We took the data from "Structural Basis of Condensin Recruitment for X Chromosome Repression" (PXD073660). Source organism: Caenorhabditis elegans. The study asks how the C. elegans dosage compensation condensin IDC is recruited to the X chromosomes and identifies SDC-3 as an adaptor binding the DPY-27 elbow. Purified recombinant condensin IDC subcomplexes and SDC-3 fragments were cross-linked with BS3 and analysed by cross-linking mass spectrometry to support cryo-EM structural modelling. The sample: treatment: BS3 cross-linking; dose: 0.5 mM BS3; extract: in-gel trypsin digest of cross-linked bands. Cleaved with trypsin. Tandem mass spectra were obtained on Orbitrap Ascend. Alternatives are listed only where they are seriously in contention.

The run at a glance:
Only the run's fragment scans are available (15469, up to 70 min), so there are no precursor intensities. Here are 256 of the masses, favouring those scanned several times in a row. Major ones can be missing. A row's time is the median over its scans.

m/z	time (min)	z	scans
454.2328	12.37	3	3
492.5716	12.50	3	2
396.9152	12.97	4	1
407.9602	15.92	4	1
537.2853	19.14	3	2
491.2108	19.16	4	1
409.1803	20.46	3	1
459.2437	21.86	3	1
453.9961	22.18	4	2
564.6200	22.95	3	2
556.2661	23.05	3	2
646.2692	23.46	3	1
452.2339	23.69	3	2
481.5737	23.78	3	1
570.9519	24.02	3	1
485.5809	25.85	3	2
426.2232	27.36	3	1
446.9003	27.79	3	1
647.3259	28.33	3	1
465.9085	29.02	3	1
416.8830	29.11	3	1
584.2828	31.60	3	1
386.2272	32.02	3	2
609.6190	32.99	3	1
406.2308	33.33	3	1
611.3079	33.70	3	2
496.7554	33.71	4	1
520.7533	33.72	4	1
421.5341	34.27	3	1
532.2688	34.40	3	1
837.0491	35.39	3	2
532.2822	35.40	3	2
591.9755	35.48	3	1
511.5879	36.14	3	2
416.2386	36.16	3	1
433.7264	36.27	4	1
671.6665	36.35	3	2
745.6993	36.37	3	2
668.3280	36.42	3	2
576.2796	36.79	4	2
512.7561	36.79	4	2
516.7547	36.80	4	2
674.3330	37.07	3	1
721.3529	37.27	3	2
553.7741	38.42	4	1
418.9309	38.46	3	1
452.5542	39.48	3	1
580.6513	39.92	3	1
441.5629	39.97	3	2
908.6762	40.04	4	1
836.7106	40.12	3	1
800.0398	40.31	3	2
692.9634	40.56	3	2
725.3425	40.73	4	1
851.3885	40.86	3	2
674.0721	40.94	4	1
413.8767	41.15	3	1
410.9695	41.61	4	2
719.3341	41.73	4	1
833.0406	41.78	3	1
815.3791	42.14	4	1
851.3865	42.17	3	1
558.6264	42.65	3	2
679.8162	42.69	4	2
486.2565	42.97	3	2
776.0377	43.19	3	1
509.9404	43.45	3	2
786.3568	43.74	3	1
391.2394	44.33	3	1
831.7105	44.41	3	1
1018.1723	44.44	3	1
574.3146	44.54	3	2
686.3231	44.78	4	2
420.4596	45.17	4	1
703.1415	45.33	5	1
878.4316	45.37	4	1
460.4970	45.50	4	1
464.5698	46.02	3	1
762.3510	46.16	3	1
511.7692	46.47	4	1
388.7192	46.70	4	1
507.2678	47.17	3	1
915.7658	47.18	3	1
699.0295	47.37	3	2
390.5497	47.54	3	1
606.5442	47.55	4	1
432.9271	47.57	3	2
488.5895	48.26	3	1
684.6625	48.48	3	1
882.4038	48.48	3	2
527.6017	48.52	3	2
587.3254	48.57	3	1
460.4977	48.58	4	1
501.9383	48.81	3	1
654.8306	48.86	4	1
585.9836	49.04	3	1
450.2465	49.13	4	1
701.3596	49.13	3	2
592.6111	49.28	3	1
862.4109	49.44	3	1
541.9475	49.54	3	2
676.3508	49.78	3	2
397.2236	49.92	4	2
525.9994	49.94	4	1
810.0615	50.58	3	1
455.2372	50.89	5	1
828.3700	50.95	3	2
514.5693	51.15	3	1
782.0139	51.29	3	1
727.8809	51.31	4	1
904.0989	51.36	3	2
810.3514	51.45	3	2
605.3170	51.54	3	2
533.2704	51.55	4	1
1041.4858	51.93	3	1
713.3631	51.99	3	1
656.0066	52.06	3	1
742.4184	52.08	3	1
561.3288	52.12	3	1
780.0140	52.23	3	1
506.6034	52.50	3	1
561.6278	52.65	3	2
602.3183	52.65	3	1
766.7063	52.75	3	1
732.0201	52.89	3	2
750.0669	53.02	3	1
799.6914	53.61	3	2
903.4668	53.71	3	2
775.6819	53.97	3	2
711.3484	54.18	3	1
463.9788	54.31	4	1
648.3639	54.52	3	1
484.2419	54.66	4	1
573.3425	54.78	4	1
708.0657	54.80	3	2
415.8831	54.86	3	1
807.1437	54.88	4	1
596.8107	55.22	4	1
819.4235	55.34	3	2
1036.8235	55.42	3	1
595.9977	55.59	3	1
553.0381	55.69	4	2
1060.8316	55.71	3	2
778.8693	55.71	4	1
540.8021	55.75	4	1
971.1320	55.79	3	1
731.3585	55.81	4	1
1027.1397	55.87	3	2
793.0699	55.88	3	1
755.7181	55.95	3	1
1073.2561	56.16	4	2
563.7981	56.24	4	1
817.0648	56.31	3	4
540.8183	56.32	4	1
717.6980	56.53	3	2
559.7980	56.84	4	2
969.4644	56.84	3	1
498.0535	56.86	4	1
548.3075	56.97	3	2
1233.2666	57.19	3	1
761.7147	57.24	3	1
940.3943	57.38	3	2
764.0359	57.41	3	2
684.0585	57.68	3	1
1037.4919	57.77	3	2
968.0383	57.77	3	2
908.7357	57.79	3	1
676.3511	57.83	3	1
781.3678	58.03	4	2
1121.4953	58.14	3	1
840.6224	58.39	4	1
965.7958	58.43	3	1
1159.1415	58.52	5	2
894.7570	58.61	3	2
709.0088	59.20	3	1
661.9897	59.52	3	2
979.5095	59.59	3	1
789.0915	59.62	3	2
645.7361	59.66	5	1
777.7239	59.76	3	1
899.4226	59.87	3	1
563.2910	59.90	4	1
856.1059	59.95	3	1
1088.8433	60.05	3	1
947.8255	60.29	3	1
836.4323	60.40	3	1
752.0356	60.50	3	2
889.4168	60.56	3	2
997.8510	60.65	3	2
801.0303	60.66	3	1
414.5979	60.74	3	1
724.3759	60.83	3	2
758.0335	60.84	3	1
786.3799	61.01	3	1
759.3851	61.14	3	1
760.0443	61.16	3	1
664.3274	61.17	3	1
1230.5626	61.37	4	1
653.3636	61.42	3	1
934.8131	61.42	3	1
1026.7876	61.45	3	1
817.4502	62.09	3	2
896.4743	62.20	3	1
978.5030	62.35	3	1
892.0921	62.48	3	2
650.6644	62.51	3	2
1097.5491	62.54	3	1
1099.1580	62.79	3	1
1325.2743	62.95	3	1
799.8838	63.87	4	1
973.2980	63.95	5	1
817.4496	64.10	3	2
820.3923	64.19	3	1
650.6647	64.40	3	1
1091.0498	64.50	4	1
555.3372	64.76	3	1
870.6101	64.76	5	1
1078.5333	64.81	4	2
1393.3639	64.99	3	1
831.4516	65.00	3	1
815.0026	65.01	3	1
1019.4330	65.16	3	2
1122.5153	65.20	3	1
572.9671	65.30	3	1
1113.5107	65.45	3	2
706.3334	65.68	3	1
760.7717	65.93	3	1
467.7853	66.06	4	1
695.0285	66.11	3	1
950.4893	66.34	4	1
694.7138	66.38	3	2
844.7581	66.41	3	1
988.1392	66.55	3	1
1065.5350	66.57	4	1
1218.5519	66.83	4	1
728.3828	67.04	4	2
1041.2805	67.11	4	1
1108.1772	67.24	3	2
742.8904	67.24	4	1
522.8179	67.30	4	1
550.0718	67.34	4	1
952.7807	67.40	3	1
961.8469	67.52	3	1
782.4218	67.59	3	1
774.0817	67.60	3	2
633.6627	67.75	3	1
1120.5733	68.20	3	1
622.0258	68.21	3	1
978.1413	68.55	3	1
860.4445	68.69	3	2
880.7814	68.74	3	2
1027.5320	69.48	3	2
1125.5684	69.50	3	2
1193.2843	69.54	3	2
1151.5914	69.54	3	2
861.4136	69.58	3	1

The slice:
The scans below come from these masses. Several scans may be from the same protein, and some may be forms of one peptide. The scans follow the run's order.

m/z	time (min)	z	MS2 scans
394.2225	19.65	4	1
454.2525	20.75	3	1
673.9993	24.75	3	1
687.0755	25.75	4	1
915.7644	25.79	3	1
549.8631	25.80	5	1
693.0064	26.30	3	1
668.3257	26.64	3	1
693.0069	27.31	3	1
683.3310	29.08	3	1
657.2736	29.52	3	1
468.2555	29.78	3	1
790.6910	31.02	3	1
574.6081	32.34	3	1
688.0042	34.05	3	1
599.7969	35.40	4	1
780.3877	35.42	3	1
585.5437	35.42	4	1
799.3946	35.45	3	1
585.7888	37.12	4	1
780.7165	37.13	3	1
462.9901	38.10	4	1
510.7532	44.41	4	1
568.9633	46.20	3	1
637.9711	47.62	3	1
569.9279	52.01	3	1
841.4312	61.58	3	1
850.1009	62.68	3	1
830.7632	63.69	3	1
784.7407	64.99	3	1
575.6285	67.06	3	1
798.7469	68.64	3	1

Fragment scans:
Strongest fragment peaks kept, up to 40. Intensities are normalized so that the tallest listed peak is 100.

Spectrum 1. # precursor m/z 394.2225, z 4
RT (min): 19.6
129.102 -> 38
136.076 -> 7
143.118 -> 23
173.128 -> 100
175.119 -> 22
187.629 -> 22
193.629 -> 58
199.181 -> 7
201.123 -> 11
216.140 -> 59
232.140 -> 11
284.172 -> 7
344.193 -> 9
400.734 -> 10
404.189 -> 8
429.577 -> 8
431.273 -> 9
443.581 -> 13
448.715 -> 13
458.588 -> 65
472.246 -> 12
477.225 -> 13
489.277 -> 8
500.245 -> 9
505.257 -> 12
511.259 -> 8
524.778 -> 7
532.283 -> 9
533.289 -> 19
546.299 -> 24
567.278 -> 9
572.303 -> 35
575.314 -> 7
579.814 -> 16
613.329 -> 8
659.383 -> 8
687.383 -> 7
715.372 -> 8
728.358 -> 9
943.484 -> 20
Top hit: unidentified

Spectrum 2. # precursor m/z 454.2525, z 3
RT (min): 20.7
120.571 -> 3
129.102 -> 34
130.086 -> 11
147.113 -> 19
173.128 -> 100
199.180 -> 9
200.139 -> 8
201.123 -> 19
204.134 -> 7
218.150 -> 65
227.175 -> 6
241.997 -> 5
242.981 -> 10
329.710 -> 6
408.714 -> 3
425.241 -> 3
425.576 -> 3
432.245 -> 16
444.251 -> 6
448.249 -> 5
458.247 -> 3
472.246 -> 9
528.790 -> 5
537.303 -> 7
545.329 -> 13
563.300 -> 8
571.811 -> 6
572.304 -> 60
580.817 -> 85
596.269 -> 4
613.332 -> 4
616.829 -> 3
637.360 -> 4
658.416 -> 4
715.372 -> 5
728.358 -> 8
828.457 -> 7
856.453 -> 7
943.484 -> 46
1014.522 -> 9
Top hit: SLSKDREVLDAK - 0.99
Protein: Mitotic chromosome and X-chromosome-associated protein mix-1 (mix-1, Q09591)
Fragment ions: y1-H2O at 129.102 | y1-NH3 at 130.086 | y1 at 147.113 | a2 at 173.128 | y2-H2O at 200.139 | b2 at 201.123 | y2 at 218.150 | b7^2 at 408.714 | y11^3 at 425.241 | y11^3 isotope at 425.576 | prec-H2O^3 at 448.249 | b8^2 at 458.247 | y9-NH3^2 at 528.790 | y9^2 at 537.303 | y5 at 545.329 | b10-H2O^2 at 563.300 | y10-H2O^2 at 571.811 | b10^2 at 572.304 | y10^2 at 580.817 | y11^2 at 637.360

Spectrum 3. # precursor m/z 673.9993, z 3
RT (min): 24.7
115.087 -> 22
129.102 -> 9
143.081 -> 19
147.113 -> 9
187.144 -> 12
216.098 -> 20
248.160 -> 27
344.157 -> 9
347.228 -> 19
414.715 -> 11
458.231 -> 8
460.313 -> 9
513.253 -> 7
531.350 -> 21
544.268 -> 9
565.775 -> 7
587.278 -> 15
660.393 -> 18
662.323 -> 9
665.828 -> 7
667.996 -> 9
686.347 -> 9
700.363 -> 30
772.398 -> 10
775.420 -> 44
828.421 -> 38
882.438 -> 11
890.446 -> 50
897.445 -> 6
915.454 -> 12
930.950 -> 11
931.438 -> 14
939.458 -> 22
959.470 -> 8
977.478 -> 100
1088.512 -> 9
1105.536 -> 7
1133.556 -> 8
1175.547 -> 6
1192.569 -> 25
Top hit: AANSKDIQSQSDDEALVTK - 0.99
Protein: Mitotic chromosome and X-chromosome-associated protein mix-1 (mix-1, Q09591)
Fragment ions: a2 at 115.087 | y1-H2O at 129.102 | b2 at 143.081 | y1 at 147.113 | int(QS) at 216.098 | y2 at 248.160 | b4 at 344.157 | y3 at 347.228 | b8^2 at 414.715 | b9^2 at 458.231 | y4 at 460.313 | b10-H2O^2 at 513.253 | y5 at 531.350 | y10-H2O^2 at 544.268 | b11^2 at 565.775 | b6 at 587.278 | y6 at 660.393 | prec-H2O^3 at 667.996 | b7 at 700.363 | y7 at 775.420 | b8 at 828.421 | y16^2 at 882.438 | y8 at 890.446 | b9-H2O at 897.445 | b9 at 915.454 | y17-NH3^2 at 930.950 | y17^2 at 939.458 | y9-H2O at 959.470 | y9 at 977.478 | y10-NH3 at 1088.512 | y10 at 1105.536 | y11-NH3 at 1175.547 | y11 at 1192.569

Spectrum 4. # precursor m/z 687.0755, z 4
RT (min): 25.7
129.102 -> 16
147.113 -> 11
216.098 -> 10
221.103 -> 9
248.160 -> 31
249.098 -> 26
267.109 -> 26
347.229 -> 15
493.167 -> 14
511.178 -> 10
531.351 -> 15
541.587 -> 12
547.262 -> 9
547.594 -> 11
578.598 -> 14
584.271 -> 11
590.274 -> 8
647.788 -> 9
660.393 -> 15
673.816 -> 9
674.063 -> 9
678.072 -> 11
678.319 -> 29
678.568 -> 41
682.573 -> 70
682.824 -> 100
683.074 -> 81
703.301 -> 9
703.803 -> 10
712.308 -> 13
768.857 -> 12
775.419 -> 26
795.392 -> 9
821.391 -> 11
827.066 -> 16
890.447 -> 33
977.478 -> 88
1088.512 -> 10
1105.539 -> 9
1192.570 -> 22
Against scan 3, this peptide measures about 725.30 Da heavier. Shared peaks include scan 3's y3, y5, y6, y7, y8, y9, y10 and y11.
Top hit: EHEDSKAANSKDIQSQSDDEALVTK - 0.99
Protein: Mitotic chromosome and X-chromosome-associated protein mix-1 (mix-1, Q09591)
Fragment ions: y1-H2O at 129.102 | y1 at 147.113 | int(QS) at 216.098 | y2 at 248.160 | b2-H2O at 249.098 | b2 at 267.109 | y3 at 347.229 | b4-H2O at 493.167 | b4 at 511.178 | y5 at 531.351 | b15^3 at 547.594 | b16^3 at 590.274 | b12-H2O^2 at 647.788 | y6 at 660.393 | prec-H2O^4 at 682.573 | prec-NH3^4 at 682.824 | prec-NH3^4 isotope at 683.074 | b14-NH3^2 at 768.857 | y7 at 775.419 | y23^3 at 827.066 | y8 at 890.447 | y9 at 977.478 | y10-NH3 at 1088.512 | y10 at 1105.539 | y11 at 1192.570

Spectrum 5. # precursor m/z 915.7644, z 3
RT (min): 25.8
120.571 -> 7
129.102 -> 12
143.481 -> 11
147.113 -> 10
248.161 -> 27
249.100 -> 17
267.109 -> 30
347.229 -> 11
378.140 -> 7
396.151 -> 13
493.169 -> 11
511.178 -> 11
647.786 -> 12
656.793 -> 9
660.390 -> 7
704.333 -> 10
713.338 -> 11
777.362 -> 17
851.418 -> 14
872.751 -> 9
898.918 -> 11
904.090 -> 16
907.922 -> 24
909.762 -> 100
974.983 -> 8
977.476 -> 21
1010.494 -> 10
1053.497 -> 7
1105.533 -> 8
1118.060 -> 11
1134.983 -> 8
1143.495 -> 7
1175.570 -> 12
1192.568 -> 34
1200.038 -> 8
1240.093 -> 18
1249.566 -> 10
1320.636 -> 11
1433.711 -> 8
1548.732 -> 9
Same neutral mass as scan 4, in a different charge state and at about the same time. Shared peaks include scan 4's b4, y1, y2, y3, y6, y9, y10 and y11.
Top hit: EHEDSKAANSKDIQSQSDDEALVTK - 0.99
Protein: Mitotic chromosome and X-chromosome-associated protein mix-1 (mix-1, Q09591)
Fragment ions: y1-H2O at 129.102 | y1 at 147.113 | y2 at 248.161 | b2-H2O at 249.100 | b2 at 267.109 | y3 at 347.229 | b3-H2O at 378.140 | b3 at 396.151 | b4-H2O at 493.169 | b4 at 511.178 | b12-H2O^2 at 647.786 | b12^2 at 656.793 | y6 at 660.390 | b13-H2O^2 at 704.333 | b13^2 at 713.338 | b14^2 at 777.362 | y24^3 at 872.751 | prec-H2O^3 at 909.762 | y18^2 at 974.983 | y9 at 977.476 | y19^2 at 1010.494 | y10 at 1105.533 | y21^2 at 1118.060 | b21-NH3^2 at 1134.983 | b21^2 at 1143.495 | y22^2 at 1175.570 | y11 at 1192.568 | b22^2 at 1200.038 | y23^2 at 1240.093 | b23^2 at 1249.566 | y12 at 1320.636 | y13 at 1433.711 | y14 at 1548.732

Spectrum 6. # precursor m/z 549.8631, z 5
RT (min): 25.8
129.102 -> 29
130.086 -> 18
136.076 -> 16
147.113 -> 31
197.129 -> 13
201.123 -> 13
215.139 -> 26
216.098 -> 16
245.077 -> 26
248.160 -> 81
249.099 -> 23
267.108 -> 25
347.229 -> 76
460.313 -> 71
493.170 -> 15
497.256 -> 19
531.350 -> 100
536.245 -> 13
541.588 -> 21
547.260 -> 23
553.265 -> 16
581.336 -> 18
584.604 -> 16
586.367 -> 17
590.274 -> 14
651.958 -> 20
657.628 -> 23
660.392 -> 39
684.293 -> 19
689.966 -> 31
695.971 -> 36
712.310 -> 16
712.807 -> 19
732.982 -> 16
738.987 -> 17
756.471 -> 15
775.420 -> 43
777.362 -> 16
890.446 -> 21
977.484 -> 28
The same neutral mass as scan 4, at another charge and at about the same time. The peaks in common include that scan's y1, y2, y3, y5, y6, y7, y8 and y9.
Top hit: EHEDSKAANSKDIQSQSDDEALVTK - 0.99
Protein: Mitotic chromosome and X-chromosome-associated protein mix-1 (mix-1, Q09591)
Fragment ions: y1-H2O at 129.102 | y1-NH3 at 130.086 | y1 at 147.113 | int(VT) at 201.123 | int(QS) at 216.098 | int(ED) at 245.077 | y2 at 248.160 | b2-H2O at 249.099 | b2 at 267.108 | y3 at 347.229 | y4 at 460.313 | b4-H2O at 493.170 | y5 at 531.350 | b16^3 at 590.274 | b18^3 at 657.628 | y6 at 660.392 | b19^3 at 695.971 | b20^3 at 738.987 | y7 at 775.420 | b14^2 at 777.362 | y8 at 890.446 | y9 at 977.484

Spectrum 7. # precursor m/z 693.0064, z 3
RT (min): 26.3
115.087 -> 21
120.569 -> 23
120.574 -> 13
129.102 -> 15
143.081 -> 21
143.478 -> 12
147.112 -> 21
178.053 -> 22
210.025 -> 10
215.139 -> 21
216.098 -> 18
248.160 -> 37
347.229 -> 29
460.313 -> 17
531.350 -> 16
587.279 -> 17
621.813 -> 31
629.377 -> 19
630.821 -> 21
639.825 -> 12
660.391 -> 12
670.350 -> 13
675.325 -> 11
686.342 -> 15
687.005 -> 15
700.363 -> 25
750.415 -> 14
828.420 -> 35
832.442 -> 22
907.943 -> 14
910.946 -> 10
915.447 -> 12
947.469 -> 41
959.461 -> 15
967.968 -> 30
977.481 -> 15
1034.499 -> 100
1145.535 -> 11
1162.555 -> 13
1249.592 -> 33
Relative to scan 3, this peptide measures about 57.02 Da heavier. The peaks in common include scan 3's b8, b9, y1, y2, y3, y4, y5 and y6. Moved by the same mass: scan 3's y7 to 832.442, y8 to 947.469, y9 to 1034.499, y10 to 1162.555, y11 to 1249.592.
Top hit: AANSKDIQSQSDD(+57.02)EALVTK - 0.70
Protein: Mitotic chromosome and X-chromosome-associated protein mix-1 (mix-1, Q09591), if the peptide is right
Fragment ions: a2 at 115.087 | y1-H2O at 129.102 | b2 at 143.081 | y1 at 147.112 | int(QS) at 216.098 | y2 at 248.160 | y3 at 347.229 | y4 at 460.313 | y5 at 531.350 | b6 at 587.279 | y6 at 660.391 | prec-H2O^3 at 687.005 | b7 at 700.363 | b8 at 828.420 | y7 at 832.442 | y16^2 at 910.946 | b9 at 915.447 | y8 at 947.469 | y17-NH3^2 at 959.461 | y17^2 at 967.968 | y9 at 1034.499 | y10-NH3 at 1145.535 | y10 at 1162.555 | y11 at 1249.592

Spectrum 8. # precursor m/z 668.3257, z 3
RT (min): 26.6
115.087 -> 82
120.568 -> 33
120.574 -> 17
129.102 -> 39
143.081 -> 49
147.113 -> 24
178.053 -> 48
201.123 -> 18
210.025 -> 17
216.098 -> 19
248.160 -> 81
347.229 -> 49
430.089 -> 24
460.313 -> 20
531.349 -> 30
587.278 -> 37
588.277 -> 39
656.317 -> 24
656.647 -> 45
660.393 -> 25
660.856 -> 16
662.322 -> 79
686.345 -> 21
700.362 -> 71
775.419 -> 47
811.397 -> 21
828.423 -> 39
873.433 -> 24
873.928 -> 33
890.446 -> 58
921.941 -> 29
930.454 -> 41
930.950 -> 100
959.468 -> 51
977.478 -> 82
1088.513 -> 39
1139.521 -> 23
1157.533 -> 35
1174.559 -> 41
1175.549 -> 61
Relative to scan 3, the neutral mass is about 17.02 Da lighter. Recurring here: scan 3's y2, y3, y4, y5, y6, y7, y8 and y9. Moved by the same mass, divided by the ion's charge: scan 3's y10 to 1088.513, y11 to 1175.549, y16^2 to 873.928, y17^2 to 930.950.
Top hit: AANSKDIQSQ(-17.03)SDDEALVTK - 0.65
Protein: Mitotic chromosome and X-chromosome-associated protein mix-1 (mix-1, Q09591), if the peptide is right
Fragment ions: a2 at 115.087 | y1-H2O at 129.102 | b2 at 143.081 | y1 at 147.113 | int(VT) at 201.123 | int(QS) at 216.098 | y2 at 248.160 | y3 at 347.229 | y4 at 460.313 | y5 at 531.349 | b6 at 587.278 | y11^2 at 588.277 | y6 at 660.393 | prec-H2O^3 at 662.322 | b7 at 700.362 | y7 at 775.419 | b8-NH3 at 811.397 | b8 at 828.423 | y16^2 at 873.928 | y8 at 890.446 | y17-H2O^2 at 921.941 | y17^2 at 930.950 | y9-H2O at 959.468 | y9 at 977.478 | y10 at 1088.513 | y11-H2O at 1157.533 | y11 at 1175.549

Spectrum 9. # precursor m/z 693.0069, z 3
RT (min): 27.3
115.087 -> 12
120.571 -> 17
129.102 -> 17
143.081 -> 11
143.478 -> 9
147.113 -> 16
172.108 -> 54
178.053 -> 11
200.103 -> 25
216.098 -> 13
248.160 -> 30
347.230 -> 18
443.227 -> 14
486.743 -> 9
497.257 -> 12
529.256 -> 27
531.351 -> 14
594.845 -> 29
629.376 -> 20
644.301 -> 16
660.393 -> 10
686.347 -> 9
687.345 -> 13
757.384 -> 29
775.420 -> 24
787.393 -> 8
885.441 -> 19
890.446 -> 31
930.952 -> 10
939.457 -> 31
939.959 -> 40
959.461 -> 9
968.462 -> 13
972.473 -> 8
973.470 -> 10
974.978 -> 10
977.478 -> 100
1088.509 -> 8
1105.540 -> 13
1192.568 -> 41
Relative to scan 3, this peptide measures about 57.02 Da heavier. Recurring here: scan 3's y5, y6, y7, y8, y9, y10, y11 and y17^2. Moved by the same mass, divided by the ion's charge: that scan's b2 to 200.103, b6 to 644.301, b7 to 757.384, b8 to 885.441, b8^2 to 443.227.
Top hit: (+57.02)-AANSKDIQSQSDDEALVTK - 0.75
Protein: Mitotic chromosome and X-chromosome-associated protein mix-1 (mix-1, Q09591), if the peptide is right
Fragment ions: y1-H2O at 129.102 | y1 at 147.113 | a2 at 172.108 | b2 at 200.103 | int(QS) at 216.098 | y2 at 248.160 | y3 at 347.230 | b8^2 at 443.227 | b9^2 at 486.743 | y5 at 531.351 | b6 at 644.301 | y6 at 660.393 | b7 at 757.384 | y7 at 775.420 | b8 at 885.441 | y8 at 890.446 | y17-NH3^2 at 930.952 | y17^2 at 939.457 | y17^2 isotope at 939.959 | y9-H2O at 959.461 | b9 at 972.473 | b9 isotope at 973.470 | y18^2 at 974.978 | y9 at 977.478 | y10-NH3 at 1088.509 | y10 at 1105.540 | y11 at 1192.568

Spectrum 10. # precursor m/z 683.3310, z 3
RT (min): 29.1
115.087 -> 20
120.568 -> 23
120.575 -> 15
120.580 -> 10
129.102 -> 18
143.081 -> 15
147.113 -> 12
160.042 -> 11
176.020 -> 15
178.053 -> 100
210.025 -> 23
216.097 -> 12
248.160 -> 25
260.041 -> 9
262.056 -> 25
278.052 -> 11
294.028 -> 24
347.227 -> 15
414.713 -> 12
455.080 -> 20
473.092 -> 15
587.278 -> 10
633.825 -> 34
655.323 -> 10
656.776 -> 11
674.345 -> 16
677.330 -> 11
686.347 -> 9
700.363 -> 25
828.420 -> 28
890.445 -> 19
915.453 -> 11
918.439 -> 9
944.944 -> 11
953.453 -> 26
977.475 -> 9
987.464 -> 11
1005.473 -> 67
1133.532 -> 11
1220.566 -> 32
Compared with scan 3, this peptide measures about 28.00 Da heavier. The peaks in common include that scan's b7, b8, b8^2, b9, y1, y2, y3 and y8. Moved by the same mass, divided by the ion's charge: that scan's y9 to 1005.473, y10 to 1133.532, y11 to 1220.566, y17^2 to 953.453.
Top hit: AANSKDIQSQS(+27.99)DDEALVTK - 0.80
Protein: Mitotic chromosome and X-chromosome-associated protein mix-1 (mix-1, Q09591), if the peptide is right
Fragment ions: a2 at 115.087 | y1-H2O at 129.102 | b2 at 143.081 | y1 at 147.113 | int(QS) at 216.097 | y2 at 248.160 | y3 at 347.227 | b8^2 at 414.713 | b6 at 587.278 | prec-H2O^3 at 677.330 | b7 at 700.363 | b8 at 828.420 | y8 at 890.445 | b9 at 915.453 | y17-NH3^2 at 944.944 | y17^2 at 953.453 | y9-H2O at 987.464 | y9 at 1005.473 | y10 at 1133.532 | y11 at 1220.566

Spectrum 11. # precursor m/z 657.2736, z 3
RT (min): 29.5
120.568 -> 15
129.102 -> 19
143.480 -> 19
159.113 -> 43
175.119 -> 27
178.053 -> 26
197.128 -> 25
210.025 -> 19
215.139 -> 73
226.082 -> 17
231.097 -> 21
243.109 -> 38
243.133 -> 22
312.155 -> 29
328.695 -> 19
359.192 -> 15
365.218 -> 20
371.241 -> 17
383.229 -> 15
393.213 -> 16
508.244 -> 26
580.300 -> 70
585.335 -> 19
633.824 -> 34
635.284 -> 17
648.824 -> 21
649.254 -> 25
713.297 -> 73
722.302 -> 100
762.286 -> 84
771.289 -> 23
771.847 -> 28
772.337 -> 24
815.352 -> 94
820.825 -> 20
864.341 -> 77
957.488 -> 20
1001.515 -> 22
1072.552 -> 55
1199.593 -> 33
Top hit: none found

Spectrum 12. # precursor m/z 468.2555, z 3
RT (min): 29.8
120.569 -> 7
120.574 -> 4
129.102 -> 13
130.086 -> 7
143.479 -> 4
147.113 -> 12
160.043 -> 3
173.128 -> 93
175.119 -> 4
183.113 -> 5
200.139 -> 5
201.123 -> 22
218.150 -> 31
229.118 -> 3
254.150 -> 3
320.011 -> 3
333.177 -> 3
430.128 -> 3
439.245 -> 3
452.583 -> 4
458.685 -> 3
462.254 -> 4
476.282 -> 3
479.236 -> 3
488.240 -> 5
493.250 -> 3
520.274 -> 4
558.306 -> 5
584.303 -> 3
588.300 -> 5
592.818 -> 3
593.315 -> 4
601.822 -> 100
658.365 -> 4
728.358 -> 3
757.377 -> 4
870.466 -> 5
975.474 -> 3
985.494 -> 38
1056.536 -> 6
Compared with scan 2, the neutral mass is about 42.01 Da heavier. The peaks in common include scan 2's b2, y1 and y2. Shifted by that mass, divided by the ion's charge: scan 2's b10^2 to 593.315, y9^2 to 558.306, y10^2 to 601.822, y11^2 to 658.365, y11^3 to 439.245.
Top hit: SLSK(+42.01)DREVLDAK - 0.75
Protein: Mitotic chromosome and X-chromosome-associated protein mix-1 (mix-1, Q09591), if the peptide is right
Fragment ions: y1-H2O at 129.102 | y1-NH3 at 130.086 | y1 at 147.113 | a2 at 173.128 | b2-H2O at 183.113 | y2-H2O at 200.139 | b2 at 201.123 | y2 at 218.150 | int(EV) at 229.118 | y3 at 333.177 | y11^3 at 439.245 | prec-H2O^3 at 462.254 | y9^2 at 558.306 | b10-H2O^2 at 584.303 | y10-H2O^2 at 592.818 | b10^2 at 593.315 | y10^2 at 601.822 | y11^2 at 658.365

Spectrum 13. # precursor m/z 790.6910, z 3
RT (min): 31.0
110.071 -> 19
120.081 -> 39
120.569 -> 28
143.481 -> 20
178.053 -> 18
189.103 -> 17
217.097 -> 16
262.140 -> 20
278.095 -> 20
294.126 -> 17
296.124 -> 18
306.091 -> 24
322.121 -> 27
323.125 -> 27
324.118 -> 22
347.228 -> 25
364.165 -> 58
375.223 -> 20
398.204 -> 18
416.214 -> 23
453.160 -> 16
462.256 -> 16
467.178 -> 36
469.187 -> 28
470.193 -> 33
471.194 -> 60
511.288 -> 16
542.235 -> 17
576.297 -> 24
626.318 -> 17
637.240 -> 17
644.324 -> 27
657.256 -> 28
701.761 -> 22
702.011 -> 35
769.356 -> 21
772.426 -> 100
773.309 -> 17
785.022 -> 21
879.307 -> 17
Top hit: M(+15.99)EESRDDQHEEAALSAAHLSK - 0.60
Protein: Mitotic chromosome and X-chromosome-associated protein mix-1 (mix-1, Q09591), if the peptide is right
Fragment ions: immonium H at 110.071 | y3 at 347.228 | b10^2 at 637.240 | b11^2 at 701.761 | prec-CH4SO^3 at 769.356 | prec-NH3^3 at 785.022 | b7 at 879.307

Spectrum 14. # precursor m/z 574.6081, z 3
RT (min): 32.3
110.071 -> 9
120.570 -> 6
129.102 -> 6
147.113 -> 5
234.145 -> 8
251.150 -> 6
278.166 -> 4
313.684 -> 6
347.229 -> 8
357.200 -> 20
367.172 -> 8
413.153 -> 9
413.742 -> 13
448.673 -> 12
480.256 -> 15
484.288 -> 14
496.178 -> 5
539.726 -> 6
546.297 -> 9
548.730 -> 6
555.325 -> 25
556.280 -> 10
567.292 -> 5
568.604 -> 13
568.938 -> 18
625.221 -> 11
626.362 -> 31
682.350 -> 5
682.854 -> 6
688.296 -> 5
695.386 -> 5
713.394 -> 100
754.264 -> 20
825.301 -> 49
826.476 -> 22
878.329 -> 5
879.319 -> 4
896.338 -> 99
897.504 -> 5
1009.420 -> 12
Top hit: DDQHEEAALSAAHLSK - 0.99
Protein: Mitotic chromosome and X-chromosome-associated protein mix-1 (mix-1, Q09591)
Fragment ions: immonium H at 110.071 | y1-H2O at 129.102 | y1 at 147.113 | y2 at 234.145 | int(HL) at 251.150 | y5^2 at 278.166 | y6^2 at 313.684 | y3 at 347.229 | y7^2 at 357.200 | int(SAAH) at 367.172 | b7^2 at 413.153 | y8^2 at 413.742 | b8^2 at 448.673 | y4 at 484.288 | b4 at 496.178 | b10-H2O^2 at 539.726 | b10^2 at 548.730 | y5 at 555.325 | prec-H2O^3 at 568.604 | prec-NH3^3 at 568.938 | b5 at 625.221 | y6 at 626.362 | y13^2 at 682.350 | y13^2 isotope at 682.854 | b13^2 at 688.296 | y7-H2O at 695.386 | y7 at 713.394 | b6 at 754.264 | b7 at 825.301 | y8 at 826.476 | b8-H2O at 878.329 | b8-NH3 at 879.319 | b8 at 896.338 | b9 at 1009.420

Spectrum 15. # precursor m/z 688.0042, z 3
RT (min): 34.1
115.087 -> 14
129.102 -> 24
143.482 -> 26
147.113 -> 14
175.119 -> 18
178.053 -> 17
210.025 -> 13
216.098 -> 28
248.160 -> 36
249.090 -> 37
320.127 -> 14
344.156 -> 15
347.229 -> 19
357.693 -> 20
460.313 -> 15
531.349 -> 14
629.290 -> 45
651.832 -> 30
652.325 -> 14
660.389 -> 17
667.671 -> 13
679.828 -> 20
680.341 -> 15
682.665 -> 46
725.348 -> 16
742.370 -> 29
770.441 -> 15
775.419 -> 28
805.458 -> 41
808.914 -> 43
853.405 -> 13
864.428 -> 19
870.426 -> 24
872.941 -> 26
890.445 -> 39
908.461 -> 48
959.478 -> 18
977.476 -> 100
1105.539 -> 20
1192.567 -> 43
Against scan 3, the neutral mass is about 42.01 Da heavier. Shared peaks include that scan's y4, y5, y6, y7, y8, y9, y10 and y11. Moved by the same mass: that scan's b6 to 629.290, b7 to 742.370, b8 to 870.426.
Top hit: AANSK(+42.01)DIQSQSDDEALVTK - 0.80 or (+42.01)-AANSKDIQSQSDDEALVTK - 0.10
Protein: Mitotic chromosome and X-chromosome-associated protein mix-1 (mix-1, Q09591)
Fragment ions (first sequence): a2 at 115.087 | y1-H2O at 129.102 | y1 at 147.113 | int(QS) at 216.098 | y2 at 248.160 | b4 at 344.156 | y3 at 347.229 | y4 at 460.313 | y5 at 531.349 | b6 at 629.290 | y6 at 660.389 | b7-NH3 at 725.348 | b7 at 742.370 | y7 at 775.419 | b8-NH3 at 853.405 | b8 at 870.426 | y8 at 890.445 | y9 at 977.476 | y10 at 1105.539 | y11 at 1192.567

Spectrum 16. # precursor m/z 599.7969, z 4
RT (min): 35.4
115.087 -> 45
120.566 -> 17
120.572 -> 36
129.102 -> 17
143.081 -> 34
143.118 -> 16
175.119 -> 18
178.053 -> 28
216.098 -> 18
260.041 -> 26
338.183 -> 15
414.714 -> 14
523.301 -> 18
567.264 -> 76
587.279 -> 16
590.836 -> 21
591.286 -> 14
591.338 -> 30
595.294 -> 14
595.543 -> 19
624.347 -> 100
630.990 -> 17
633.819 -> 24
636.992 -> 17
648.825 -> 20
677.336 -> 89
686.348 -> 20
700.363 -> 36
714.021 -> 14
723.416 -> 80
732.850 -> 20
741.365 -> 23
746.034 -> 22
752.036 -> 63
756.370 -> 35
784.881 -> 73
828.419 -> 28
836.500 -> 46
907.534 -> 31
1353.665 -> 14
Against scan 3, this peptide measures about 376.18 Da heavier. Shared peaks include scan 3's b2, b6, b7, b8 and b8^2. Shifted by that mass: scan 3's y1 to 523.301 (y3 here), y2 to 624.347 (y4 here), y3 to 723.416 (y5 here), y4 to 836.500 (y6 here), y5 to 907.534 (y7 here).
Top hit: AANSKDIQSQSDDEALVTK(+57.02)YR - 0.90
Protein: Mitotic chromosome and X-chromosome-associated protein mix-1 (mix-1, Q09591)
Fragment ions: a2 at 115.087 | b2 at 143.081 | y1 at 175.119 | int(QS) at 216.098 | y2 at 338.183 | b8^2 at 414.714 | y3 at 523.301 | b6 at 587.279 | prec-H2O^4 at 595.294 | prec-NH3^4 at 595.543 | y4 at 624.347 | y10^2 at 633.819 | y11^2 at 677.336 | b7 at 700.363 | y18^3 at 714.021 | y5 at 723.416 | y12-NH3^2 at 732.850 | y12^2 at 741.365 | y19^3 at 752.036 | y13^2 at 784.881 | b8 at 828.419 | y6 at 836.500 | y7 at 907.534 | y11 at 1353.665

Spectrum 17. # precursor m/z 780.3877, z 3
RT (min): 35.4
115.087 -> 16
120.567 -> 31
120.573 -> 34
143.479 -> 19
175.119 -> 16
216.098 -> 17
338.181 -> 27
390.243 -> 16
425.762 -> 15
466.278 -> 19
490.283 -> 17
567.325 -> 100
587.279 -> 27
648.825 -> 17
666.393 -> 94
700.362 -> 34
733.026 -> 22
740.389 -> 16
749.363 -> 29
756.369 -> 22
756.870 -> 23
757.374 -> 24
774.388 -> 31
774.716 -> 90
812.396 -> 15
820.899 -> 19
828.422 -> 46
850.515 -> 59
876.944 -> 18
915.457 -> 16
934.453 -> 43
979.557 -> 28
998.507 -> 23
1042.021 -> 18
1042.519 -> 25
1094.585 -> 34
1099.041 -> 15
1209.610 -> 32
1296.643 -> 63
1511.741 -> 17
Against scan 16, the neutral mass is about 57.02 Da lighter. The peaks in common include that scan's b6, b7, b8, y1 and y2. Shifted by that mass: scan 16's y3 to 466.278, y4 to 567.325, y5 to 666.393, y7 to 850.515, y11 to 1296.643.
Top hit: AANSKDIQSQSDDEALVTKYR - 0.99
Protein: Mitotic chromosome and X-chromosome-associated protein mix-1 (mix-1, Q09591)
Fragment ions: a2 at 115.087 | y1 at 175.119 | int(QS) at 216.098 | y2 at 338.181 | y6^2 at 390.243 | y7^2 at 425.762 | y3 at 466.278 | y8^2 at 490.283 | y4 at 567.325 | b6 at 587.279 | y11^2 at 648.825 | y5 at 666.393 | b7 at 700.362 | y19^3 at 733.026 | y13^2 at 756.369 | y13^2 isotope at 756.870 | y13^2 2nd isotope at 757.374 | prec-H2O^3 at 774.388 | prec-NH3^3 at 774.716 | b8 at 828.422 | y7 at 850.515 | y15^2 at 876.944 | b9 at 915.457 | y16^2 at 934.453 | y8 at 979.557 | y17^2 at 998.507 | y18^2 at 1042.021 | y18^2 isotope at 1042.519 | y9 at 1094.585 | y19^2 at 1099.041 | y10 at 1209.610 | y11 at 1296.643 | y13 at 1511.741

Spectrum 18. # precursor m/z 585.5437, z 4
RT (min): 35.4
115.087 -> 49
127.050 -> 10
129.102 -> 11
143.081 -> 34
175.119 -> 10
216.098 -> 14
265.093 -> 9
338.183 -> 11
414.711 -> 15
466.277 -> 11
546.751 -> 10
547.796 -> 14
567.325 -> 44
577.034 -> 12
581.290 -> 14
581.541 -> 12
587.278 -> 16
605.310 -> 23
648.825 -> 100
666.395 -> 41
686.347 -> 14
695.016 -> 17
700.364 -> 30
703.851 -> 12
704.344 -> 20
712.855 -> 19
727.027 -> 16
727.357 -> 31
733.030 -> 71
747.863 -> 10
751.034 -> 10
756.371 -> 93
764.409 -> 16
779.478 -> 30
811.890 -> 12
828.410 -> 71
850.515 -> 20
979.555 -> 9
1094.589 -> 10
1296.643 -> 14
Same neutral mass as scan 17, at another charge and at about the same time. The peaks in common include scan 17's y5, y7, y8, y9, y11, y11^2, y13^2 and y19^3.
Top hit: AANSKDIQSQSDDEALVTKYR - 0.99
Protein: Mitotic chromosome and X-chromosome-associated protein mix-1 (mix-1, Q09591)
Fragment ions: a2 at 115.087 | b2 at 143.081 | y1 at 175.119 | int(QS) at 216.098 | y2 at 338.183 | b8^2 at 414.711 | y3 at 466.277 | y9^2 at 547.796 | y4 at 567.325 | prec-NH3^4 at 581.290 | prec-NH3^4 isotope at 581.541 | b6 at 587.278 | y10^2 at 605.310 | y11^2 at 648.825 | y5 at 666.395 | y18^3 at 695.016 | b7 at 700.364 | y12-H2O^2 at 703.851 | y12-NH3^2 at 704.344 | y12^2 at 712.855 | y19^3 at 733.030 | y13-NH3^2 at 747.863 | y13^2 at 756.371 | y6 at 779.478 | y14-NH3^2 at 811.890 | y7 at 850.515 | y8 at 979.555 | y9 at 1094.589 | y11 at 1296.643

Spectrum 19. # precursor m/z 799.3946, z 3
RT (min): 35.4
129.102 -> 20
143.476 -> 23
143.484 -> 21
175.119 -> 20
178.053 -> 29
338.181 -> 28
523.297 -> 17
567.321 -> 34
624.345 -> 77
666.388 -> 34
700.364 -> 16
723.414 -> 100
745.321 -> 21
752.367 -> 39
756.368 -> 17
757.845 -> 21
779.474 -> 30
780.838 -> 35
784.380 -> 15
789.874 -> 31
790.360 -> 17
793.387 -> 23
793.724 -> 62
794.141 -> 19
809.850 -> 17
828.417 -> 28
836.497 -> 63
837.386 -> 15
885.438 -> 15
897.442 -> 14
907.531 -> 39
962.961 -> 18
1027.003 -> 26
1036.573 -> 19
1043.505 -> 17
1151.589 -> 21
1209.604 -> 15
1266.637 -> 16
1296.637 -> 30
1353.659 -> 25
The same neutral mass as scan 16, at another charge and at about the same time. The peaks in common include that scan's y1, y2, y3, y4, y5, y6, y7 and y11.
Top hit: AANSKDIQSQSDDEALVTK(+57.02)YR - 0.90
Protein: Mitotic chromosome and X-chromosome-associated protein mix-1 (mix-1, Q09591)
Fragment ions: y1 at 175.119 | y2 at 338.181 | y3 at 523.297 | y4 at 624.345 | b7 at 700.364 | y5 at 723.414 | b14^2 at 745.321 | b15^2 at 780.838 | prec-H2O^3 at 793.387 | prec-NH3^3 at 793.724 | b8 at 828.417 | y6 at 836.497 | b16^2 at 837.386 | b9-H2O at 897.442 | y7 at 907.531 | y16^2 at 962.961 | y17^2 at 1027.003 | y8 at 1036.573 | b10 at 1043.505 | y9 at 1151.589 | y10 at 1266.637 | y11 at 1353.659

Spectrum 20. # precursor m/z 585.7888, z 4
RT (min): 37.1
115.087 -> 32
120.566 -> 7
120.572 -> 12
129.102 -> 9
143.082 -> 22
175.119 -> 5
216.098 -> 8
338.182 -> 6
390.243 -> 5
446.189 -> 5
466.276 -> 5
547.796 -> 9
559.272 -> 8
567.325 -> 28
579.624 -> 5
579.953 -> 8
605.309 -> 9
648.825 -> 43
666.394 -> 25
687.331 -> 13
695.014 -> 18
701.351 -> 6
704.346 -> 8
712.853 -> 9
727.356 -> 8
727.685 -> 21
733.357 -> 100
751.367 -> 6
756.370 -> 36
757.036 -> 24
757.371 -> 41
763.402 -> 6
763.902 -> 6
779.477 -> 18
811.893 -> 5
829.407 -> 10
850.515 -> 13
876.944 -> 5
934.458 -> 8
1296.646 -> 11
Against scan 18, the neutral mass is about 0.98 Da heavier. Recurring here: scan 18's y7, y9^2, y10^2, y11, y11^2, y12^2, y13^2 and y18^3. Shifted by that mass, divided by the ion's charge: that scan's b7 to 701.351, y19^3 to 733.357.
Top hit: AAN(+0.98)SKDIQSQSDDEALVTKYR - 0.95
Protein: Mitotic chromosome and X-chromosome-associated protein mix-1 (mix-1, Q09591)
Fragment ions: a2 at 115.087 | b2 at 143.082 | y1 at 175.119 | int(QS) at 216.098 | y2 at 338.182 | y6^2 at 390.243 | int(N(+0.98)SKD) at 446.189 | y3 at 466.276 | y9^2 at 547.796 | y4 at 567.325 | y10^2 at 605.309 | y11^2 at 648.825 | y5 at 666.394 | y18^3 at 695.014 | b7 at 701.351 | y12-NH3^2 at 704.346 | y12^2 at 712.853 | y19^3 at 733.357 | y13^2 at 756.370 | y20^3 at 757.036 | y20^3 isotope at 757.371 | y6 at 779.477 | y14-NH3^2 at 811.893 | b8 at 829.407 | y7 at 850.515 | y15^2 at 876.944 | y16^2 at 934.458 | y11 at 1296.646

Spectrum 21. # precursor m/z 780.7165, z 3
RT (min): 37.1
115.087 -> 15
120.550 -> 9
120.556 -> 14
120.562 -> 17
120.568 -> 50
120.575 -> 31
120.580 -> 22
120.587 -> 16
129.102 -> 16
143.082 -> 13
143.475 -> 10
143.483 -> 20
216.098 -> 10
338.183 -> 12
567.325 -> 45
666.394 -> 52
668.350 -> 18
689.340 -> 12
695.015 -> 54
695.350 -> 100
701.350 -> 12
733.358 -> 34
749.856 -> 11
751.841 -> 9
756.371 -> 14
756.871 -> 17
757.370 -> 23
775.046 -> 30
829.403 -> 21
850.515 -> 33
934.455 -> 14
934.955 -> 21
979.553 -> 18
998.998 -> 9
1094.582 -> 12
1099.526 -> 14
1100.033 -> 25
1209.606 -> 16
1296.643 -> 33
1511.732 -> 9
Same neutral mass as scan 20, in a different charge state and at about the same time. The peaks in common include scan 20's y4, y5, y7, y11, y13^2, y16^2, y18^3 and y19^3.
Top hit: AAN(+0.98)SKDIQSQSDDEALVTKYR - 0.70 or AANSKDIQ(+0.98)SQSDDEALVTKYR - 0.15
Protein: Mitotic chromosome and X-chromosome-associated protein mix-1 (mix-1, Q09591)
Fragment ions (first sequence): a2 at 115.087 | b2 at 143.082 | y2 at 338.183 | y4 at 567.325 | y5 at 666.394 | y18^3 at 695.015 | y18^3 isotope at 695.350 | b7 at 701.350 | y19^3 at 733.358 | y13^2 at 756.371 | y13^2 isotope at 756.871 | y13^2 2nd isotope at 757.370 | prec-NH3^3 at 775.046 | b8 at 829.403 | y7 at 850.515 | y16^2 at 934.455 | y16^2 isotope at 934.955 | y8 at 979.553 | y9 at 1094.582 | y19^2 at 1099.526 | y19^2 isotope at 1100.033 | y10 at 1209.606 | y11 at 1296.643 | y13 at 1511.732

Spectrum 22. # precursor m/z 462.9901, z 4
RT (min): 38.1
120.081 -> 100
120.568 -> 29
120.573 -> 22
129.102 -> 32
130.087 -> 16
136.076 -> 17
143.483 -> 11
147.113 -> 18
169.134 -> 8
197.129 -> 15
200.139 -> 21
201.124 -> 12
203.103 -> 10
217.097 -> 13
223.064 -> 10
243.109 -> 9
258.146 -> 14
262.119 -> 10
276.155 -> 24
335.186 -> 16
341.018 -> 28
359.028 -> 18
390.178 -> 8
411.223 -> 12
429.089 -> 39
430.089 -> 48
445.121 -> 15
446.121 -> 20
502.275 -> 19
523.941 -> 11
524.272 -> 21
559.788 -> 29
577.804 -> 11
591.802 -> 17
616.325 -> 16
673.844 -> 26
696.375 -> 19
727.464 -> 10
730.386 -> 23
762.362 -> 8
Top hit: FNQLDLDLKNKEDEK - 0.99
Protein: Mitotic chromosome and X-chromosome-associated protein mix-1 (mix-1, Q09591)
Fragment ions: immonium F at 120.081 | y1-H2O at 129.102 | y1-NH3 at 130.087 | y1 at 147.113 | int(NQ) at 243.109 | y2-H2O at 258.146 | b2 at 262.119 | y2 at 276.155 | y8^3 at 335.186 | b3 at 390.178 | y10^3 at 411.223 | y8^2 at 502.275 | y9^2 at 559.788 | y10^2 at 616.325 | y11^2 at 673.844 | y12^2 at 730.386 | y6 at 762.362

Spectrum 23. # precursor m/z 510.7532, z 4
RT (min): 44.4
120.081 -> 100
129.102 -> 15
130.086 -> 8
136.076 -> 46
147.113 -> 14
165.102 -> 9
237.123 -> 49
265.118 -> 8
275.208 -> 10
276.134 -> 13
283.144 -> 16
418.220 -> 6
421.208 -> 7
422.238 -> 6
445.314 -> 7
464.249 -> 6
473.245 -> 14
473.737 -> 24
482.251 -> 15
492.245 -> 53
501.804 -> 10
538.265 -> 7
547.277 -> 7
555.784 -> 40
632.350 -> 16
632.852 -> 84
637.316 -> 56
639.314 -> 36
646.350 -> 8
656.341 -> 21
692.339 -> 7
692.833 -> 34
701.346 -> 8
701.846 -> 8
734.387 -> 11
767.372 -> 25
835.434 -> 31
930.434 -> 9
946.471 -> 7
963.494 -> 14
Top hit: KYEAFQYFQTC(+57.02)EAVKK - 0.99
Protein: Mitotic chromosome and X-chromosome-associated protein mix-1 (mix-1, Q09591)
Fragment ions: immonium F at 120.081 | y1-H2O at 129.102 | y1-NH3 at 130.086 | immonium Y at 136.076 | y1 at 147.113 | y2 at 275.208 | int(FQ) at 276.134 | y7^2 at 418.220 | b3 at 421.208 | y4 at 445.314 | a4 at 464.249 | y8-H2O^2 at 473.245 | y8-NH3^2 at 473.737 | y8^2 at 482.251 | b4 at 492.245 | y9^2 at 555.784 | y10^2 at 637.316 | b5 at 639.314 | y11-H2O^2 at 692.339 | y11-NH3^2 at 692.833 | y11^2 at 701.346 | y11^2 isotope at 701.846 | y6 at 734.387 | b6 at 767.372 | y7 at 835.434 | b7 at 930.434 | y8-NH3 at 946.471 | y8 at 963.494

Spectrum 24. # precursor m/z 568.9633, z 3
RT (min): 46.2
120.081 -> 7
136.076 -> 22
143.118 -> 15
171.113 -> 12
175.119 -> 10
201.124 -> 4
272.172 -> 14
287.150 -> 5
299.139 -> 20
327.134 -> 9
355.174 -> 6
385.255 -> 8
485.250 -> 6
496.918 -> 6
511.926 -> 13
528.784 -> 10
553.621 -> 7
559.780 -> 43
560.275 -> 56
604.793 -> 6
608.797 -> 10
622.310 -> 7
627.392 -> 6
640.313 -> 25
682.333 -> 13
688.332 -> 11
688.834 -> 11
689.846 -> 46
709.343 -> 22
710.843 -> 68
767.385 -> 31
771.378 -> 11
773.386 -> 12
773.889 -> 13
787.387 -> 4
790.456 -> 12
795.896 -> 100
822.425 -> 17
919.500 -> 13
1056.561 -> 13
Top hit: unidentified

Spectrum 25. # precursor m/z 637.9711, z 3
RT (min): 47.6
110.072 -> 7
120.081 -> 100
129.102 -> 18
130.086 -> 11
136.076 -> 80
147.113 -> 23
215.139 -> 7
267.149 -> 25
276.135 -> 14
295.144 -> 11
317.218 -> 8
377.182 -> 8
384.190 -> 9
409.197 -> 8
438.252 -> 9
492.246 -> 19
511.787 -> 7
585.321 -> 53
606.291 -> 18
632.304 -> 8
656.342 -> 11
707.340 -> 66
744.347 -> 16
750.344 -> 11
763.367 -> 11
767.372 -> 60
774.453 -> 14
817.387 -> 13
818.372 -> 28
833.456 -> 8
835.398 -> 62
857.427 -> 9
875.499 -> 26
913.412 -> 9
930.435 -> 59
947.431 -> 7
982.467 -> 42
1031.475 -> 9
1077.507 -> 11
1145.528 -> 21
Relative to scan 23, this peptide measures about 128.09 Da lighter. Recurring here: that scan's b4, b6, b7 and y1. Shifted by that mass: scan 23's y4 to 317.218 (y3 here), y6 to 606.291 (y5 here), y7 to 707.340 (y6 here), y8 to 835.398 (y7 here).
Top hit: KYEAFQYFQTC(+57.02)EAVK - 0.99
Protein: Mitotic chromosome and X-chromosome-associated protein mix-1 (mix-1, Q09591)
Fragment ions: immonium F at 120.081 | y1-H2O at 129.102 | y1-NH3 at 130.086 | immonium Y at 136.076 | y1 at 147.113 | int(FQ) at 276.135 | y3 at 317.218 | int(FQT) at 377.182 | b6^2 at 384.190 | y7-H2O^2 at 409.197 | b4 at 492.246 | y5 at 606.291 | y6 at 707.340 | b6-NH3 at 750.344 | b6 at 767.372 | y7-H2O at 817.387 | y7-NH3 at 818.372 | y7 at 835.398 | b7-NH3 at 913.412 | b7 at 930.435 | y8 at 982.467 | b8 at 1077.507 | y9 at 1145.528

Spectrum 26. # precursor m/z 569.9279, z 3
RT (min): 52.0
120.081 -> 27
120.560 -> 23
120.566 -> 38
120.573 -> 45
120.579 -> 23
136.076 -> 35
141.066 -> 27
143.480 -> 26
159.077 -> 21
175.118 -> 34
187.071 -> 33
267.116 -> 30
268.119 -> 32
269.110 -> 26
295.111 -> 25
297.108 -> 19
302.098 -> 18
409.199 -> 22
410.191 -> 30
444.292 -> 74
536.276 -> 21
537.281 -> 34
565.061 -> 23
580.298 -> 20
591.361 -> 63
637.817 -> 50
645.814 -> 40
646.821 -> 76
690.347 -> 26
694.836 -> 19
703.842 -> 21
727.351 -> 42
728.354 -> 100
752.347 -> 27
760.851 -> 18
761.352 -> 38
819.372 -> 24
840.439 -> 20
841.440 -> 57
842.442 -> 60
Top hit: none found

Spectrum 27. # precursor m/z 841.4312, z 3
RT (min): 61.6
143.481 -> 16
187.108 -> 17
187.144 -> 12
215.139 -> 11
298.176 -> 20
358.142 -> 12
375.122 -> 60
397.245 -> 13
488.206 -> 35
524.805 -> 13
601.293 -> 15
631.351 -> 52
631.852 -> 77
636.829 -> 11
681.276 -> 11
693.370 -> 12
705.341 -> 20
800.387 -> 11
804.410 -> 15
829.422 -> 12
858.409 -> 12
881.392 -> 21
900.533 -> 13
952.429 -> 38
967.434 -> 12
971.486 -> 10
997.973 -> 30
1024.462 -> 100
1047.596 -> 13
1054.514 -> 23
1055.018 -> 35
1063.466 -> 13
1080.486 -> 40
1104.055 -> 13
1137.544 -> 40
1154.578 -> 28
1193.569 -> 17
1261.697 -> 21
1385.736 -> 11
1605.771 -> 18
Top hit: ITTVLNM(+15.99)KPEEILGM(+31.99)VEEAAGTK - 0.90
Protein: Mitotic chromosome and X-chromosome-associated protein mix-1 (mix-1, Q09591)
Fragment ions: a2 at 187.144 | b2 at 215.139 | b3-H2O at 298.176 | b4-H2O at 397.245 | b11^2 at 636.829 | b12^2 at 693.370 | y7 at 705.341 | y8 at 804.410 | y9 at 967.434 | y18^2 at 997.973 | y10 at 1024.462 | y19^2 at 1054.514 | y19^2 isotope at 1055.018 | y20^2 at 1104.055 | y11 at 1137.544 | y21^2 at 1154.578 | b12 at 1385.736 | y15 at 1605.771

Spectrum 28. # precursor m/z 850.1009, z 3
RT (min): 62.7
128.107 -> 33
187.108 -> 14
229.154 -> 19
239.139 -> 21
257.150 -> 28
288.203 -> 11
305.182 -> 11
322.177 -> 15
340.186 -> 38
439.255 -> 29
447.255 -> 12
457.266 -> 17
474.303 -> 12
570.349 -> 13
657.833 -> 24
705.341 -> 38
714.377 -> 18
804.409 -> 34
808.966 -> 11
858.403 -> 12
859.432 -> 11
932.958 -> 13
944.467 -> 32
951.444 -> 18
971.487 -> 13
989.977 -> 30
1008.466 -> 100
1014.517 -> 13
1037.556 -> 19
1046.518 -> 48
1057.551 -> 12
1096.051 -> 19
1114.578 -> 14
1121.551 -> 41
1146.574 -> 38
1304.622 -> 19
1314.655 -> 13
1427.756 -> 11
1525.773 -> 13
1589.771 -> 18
Top hit: none found

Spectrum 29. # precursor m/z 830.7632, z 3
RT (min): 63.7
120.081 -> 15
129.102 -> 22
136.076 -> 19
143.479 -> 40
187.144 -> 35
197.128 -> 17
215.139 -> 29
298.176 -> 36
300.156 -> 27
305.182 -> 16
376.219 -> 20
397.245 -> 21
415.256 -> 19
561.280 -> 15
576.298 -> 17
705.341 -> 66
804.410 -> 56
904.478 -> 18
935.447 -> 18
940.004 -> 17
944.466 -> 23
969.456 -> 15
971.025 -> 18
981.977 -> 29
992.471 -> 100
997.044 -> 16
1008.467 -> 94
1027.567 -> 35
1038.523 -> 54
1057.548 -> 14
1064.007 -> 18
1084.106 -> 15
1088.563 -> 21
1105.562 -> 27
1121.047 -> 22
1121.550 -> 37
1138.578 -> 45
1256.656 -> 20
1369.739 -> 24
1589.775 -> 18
Against scan 27, the neutral mass is about 32.00 Da lighter. Shared peaks include that scan's b2, y7 and y8. Shifted by that mass, divided by the ion's charge: scan 27's y18^2 to 981.977, y19^2 to 1038.523, y21^2 to 1138.578.
Top hit: ITTVLNMKPEEILGM(+15.99)VEEAAGTK - 0.99
Protein: Mitotic chromosome and X-chromosome-associated protein mix-1 (mix-1, Q09591)
Fragment ions: y1-H2O at 129.102 | a2 at 187.144 | b2-H2O at 197.128 | b2 at 215.139 | b3-H2O at 298.176 | y3 at 305.182 | y4 at 376.219 | b4-H2O at 397.245 | b4 at 415.256 | y11^2 at 561.280 | y6 at 576.298 | y7 at 705.341 | y8 at 804.410 | y10-CH4SO at 944.466 | y18^2 at 981.977 | y10 at 1008.467 | y19^2 at 1038.523 | y11-CH4SO at 1057.548 | y11 at 1121.550 | y21^2 at 1138.578 | b11 at 1256.656 | b12 at 1369.739 | y15 at 1589.775

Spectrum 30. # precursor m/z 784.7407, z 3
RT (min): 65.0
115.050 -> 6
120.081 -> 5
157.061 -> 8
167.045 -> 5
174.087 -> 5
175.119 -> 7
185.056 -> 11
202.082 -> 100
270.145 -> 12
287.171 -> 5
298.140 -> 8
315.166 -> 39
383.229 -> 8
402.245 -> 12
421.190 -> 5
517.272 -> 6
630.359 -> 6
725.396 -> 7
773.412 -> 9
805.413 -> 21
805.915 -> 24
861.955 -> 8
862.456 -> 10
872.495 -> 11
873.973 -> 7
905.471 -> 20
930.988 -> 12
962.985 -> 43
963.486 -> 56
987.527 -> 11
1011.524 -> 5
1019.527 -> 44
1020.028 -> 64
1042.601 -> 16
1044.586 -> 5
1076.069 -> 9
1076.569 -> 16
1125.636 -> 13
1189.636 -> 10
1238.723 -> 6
Top hit: SNILDSIC(+57.02)FIM(+15.99)GINKLDNIR - 0.99
Protein: Mitotic chromosome and X-chromosome-associated protein mix-1 (mix-1, Q09591)
Fragment ions: immonium F at 120.081 | a2 at 174.087 | y1 at 175.119 | b2-NH3 at 185.056 | b2 at 202.082 | a3 at 287.171 | b3-NH3 at 298.140 | b3 at 315.166 | y3 at 402.245 | int(IC(+57.02)F) at 421.190 | y4 at 517.272 | y5 at 630.359 | y12^2 at 725.396 | y13-CH4SO^2 at 773.412 | y13^2 at 805.413 | y13^2 isotope at 805.915 | y14^2 at 861.955 | y14^2 isotope at 862.456 | y7 at 872.495 | y15^2 at 905.471 | y16-CH4SO^2 at 930.988 | y16^2 at 962.985 | y16^2 isotope at 963.486 | y17-CH4SO^2 at 987.527 | y17^2 at 1019.527 | y17^2 isotope at 1020.028 | y9 at 1042.601 | y18^2 at 1076.069 | y18^2 isotope at 1076.569 | y10-CH4SO at 1125.636 | y10 at 1189.636 | y11-CH4SO at 1238.723

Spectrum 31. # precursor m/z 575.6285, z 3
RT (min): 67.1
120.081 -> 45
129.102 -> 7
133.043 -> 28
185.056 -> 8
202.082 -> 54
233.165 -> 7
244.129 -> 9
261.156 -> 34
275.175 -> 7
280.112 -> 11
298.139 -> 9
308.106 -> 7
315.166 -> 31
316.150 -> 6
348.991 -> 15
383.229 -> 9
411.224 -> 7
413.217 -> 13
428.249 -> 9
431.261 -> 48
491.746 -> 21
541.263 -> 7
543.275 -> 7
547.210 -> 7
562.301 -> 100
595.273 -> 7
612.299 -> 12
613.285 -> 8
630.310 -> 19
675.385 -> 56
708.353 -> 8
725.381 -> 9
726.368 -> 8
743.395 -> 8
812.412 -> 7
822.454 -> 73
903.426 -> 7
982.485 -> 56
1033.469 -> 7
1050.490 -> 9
Relative to scan 30, the neutral mass is about 627.34 Da lighter. Recurring here: that scan's b2 and b3. Moved by the same mass, divided by the ion's charge: scan 30's y10 to 562.301 (y5 here), y13^2 to 491.746 (y8^2 here).
Top hit: SNILDSIC(+57.02)FIMGINK - 0.99
Protein: Mitotic chromosome and X-chromosome-associated protein mix-1 (mix-1, Q09591)
Fragment ions: immonium F at 120.081 | y1-H2O at 129.102 | immonium C(cam) at 133.043 | b2-NH3 at 185.056 | b2 at 202.082 | y2-NH3 at 244.129 | y2 at 261.156 | int(C(+57.02)F-CO) at 280.112 | b3-NH3 at 298.139 | int(C(+57.02)F) at 308.106 | b3 at 315.166 | int(LDS) at 316.150 | b4-NH3 at 411.224 | b4 at 428.249 | y4 at 431.261 | y8^2 at 491.746 | b5 at 543.275 | y5 at 562.301 | b6-H2O at 612.299 | b6-NH3 at 613.285 | b6 at 630.310 | y6 at 675.385 | b7-H2O at 725.381 | b7-NH3 at 726.368 | b7 at 743.395 | y7 at 822.454 | b8 at 903.426 | y8 at 982.485 | b9-NH3 at 1033.469 | b9 at 1050.490

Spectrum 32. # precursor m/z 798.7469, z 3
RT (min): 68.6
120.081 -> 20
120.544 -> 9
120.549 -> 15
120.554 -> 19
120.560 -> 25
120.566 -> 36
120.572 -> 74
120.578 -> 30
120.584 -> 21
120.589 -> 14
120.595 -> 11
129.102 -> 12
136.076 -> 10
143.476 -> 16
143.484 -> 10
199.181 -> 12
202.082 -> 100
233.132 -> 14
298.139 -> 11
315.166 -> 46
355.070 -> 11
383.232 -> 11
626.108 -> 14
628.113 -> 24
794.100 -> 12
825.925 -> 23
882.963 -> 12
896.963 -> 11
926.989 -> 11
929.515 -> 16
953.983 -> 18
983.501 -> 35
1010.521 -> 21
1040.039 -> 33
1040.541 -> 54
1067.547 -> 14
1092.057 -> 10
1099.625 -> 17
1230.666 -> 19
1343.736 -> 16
Top hit: unknown

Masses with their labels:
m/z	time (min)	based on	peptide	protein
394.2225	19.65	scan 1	unassigned	-
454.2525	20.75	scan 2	SLSKDREVLDAK	mix-1
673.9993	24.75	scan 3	AANSKDIQSQSDDEALVTK	mix-1
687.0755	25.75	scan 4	EHEDSKAANSKDIQSQSDDEALVTK	mix-1
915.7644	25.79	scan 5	EHEDSKAANSKDIQSQSDDEALVTK	mix-1
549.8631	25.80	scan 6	EHEDSKAANSKDIQSQSDDEALVTK	mix-1
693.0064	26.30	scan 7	AANSKDIQSQSDD(+57.02)EALVTK (uncertain)	mix-1, if the peptide is right
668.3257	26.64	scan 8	AANSKDIQSQ(-17.03)SDDEALVTK (uncertain)	mix-1, if the peptide is right
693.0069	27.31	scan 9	(+57.02)-AANSKDIQSQSDDEALVTK (uncertain)	mix-1, if the peptide is right
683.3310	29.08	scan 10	AANSKDIQSQS(+27.99)DDEALVTK (uncertain)	mix-1, if the peptide is right
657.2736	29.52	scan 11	unassigned	-
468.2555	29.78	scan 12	SLSK(+42.01)DREVLDAK (uncertain)	mix-1, if the peptide is right
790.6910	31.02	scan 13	M(+15.99)EESRDDQHEEAALSAAHLSK (uncertain)	mix-1, if the peptide is right
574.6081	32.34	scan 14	DDQHEEAALSAAHLSK	mix-1
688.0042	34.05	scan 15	AANSK(+42.01)DIQSQSDDEALVTK (site uncertain)	mix-1
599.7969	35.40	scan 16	AANSKDIQSQSDDEALVTK(+57.02)YR	mix-1
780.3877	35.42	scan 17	AANSKDIQSQSDDEALVTKYR	mix-1
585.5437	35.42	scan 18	AANSKDIQSQSDDEALVTKYR	mix-1
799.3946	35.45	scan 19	AANSKDIQSQSDDEALVTK(+57.02)YR	mix-1
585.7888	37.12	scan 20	AAN(+0.98)SKDIQSQSDDEALVTKYR	mix-1
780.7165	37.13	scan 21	AAN(+0.98)SKDIQSQSDDEALVTKYR (site uncertain)	mix-1
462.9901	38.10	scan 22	FNQLDLDLKNKEDEK	mix-1
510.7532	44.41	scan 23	KYEAFQYFQTC(+57.02)EAVKK	mix-1
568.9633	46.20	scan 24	unassigned	-
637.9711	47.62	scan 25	KYEAFQYFQTC(+57.02)EAVK	mix-1
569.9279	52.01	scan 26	unassigned	-
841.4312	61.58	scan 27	ITTVLNM(+15.99)KPEEILGM(+31.99)VEEAAGTK	mix-1
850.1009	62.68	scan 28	unassigned	-
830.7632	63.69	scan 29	ITTVLNMKPEEILGM(+15.99)VEEAAGTK	mix-1
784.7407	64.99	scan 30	SNILDSIC(+57.02)FIM(+15.99)GINKLDNIR	mix-1
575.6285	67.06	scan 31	SNILDSIC(+57.02)FIMGINK	mix-1
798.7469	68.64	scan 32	unassigned	-

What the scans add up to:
- Scans 2, 3, 4, 5, 6, 14, 15, 16, 17, 18, 19, 20, 21, 22, 23, 25, 27, 29, 30 and 31: 11 peptides of Mitotic chromosome and X-chromosome-associated protein mix-1 (mix-1, Q09591). These scans cover residues 39-58, 151-173, 234-249, 268-282, 290-305, 336-347 and 350-376 of its 1244 residues. Scans 7, 8, 9, 10, 12 and 13 may belong here too.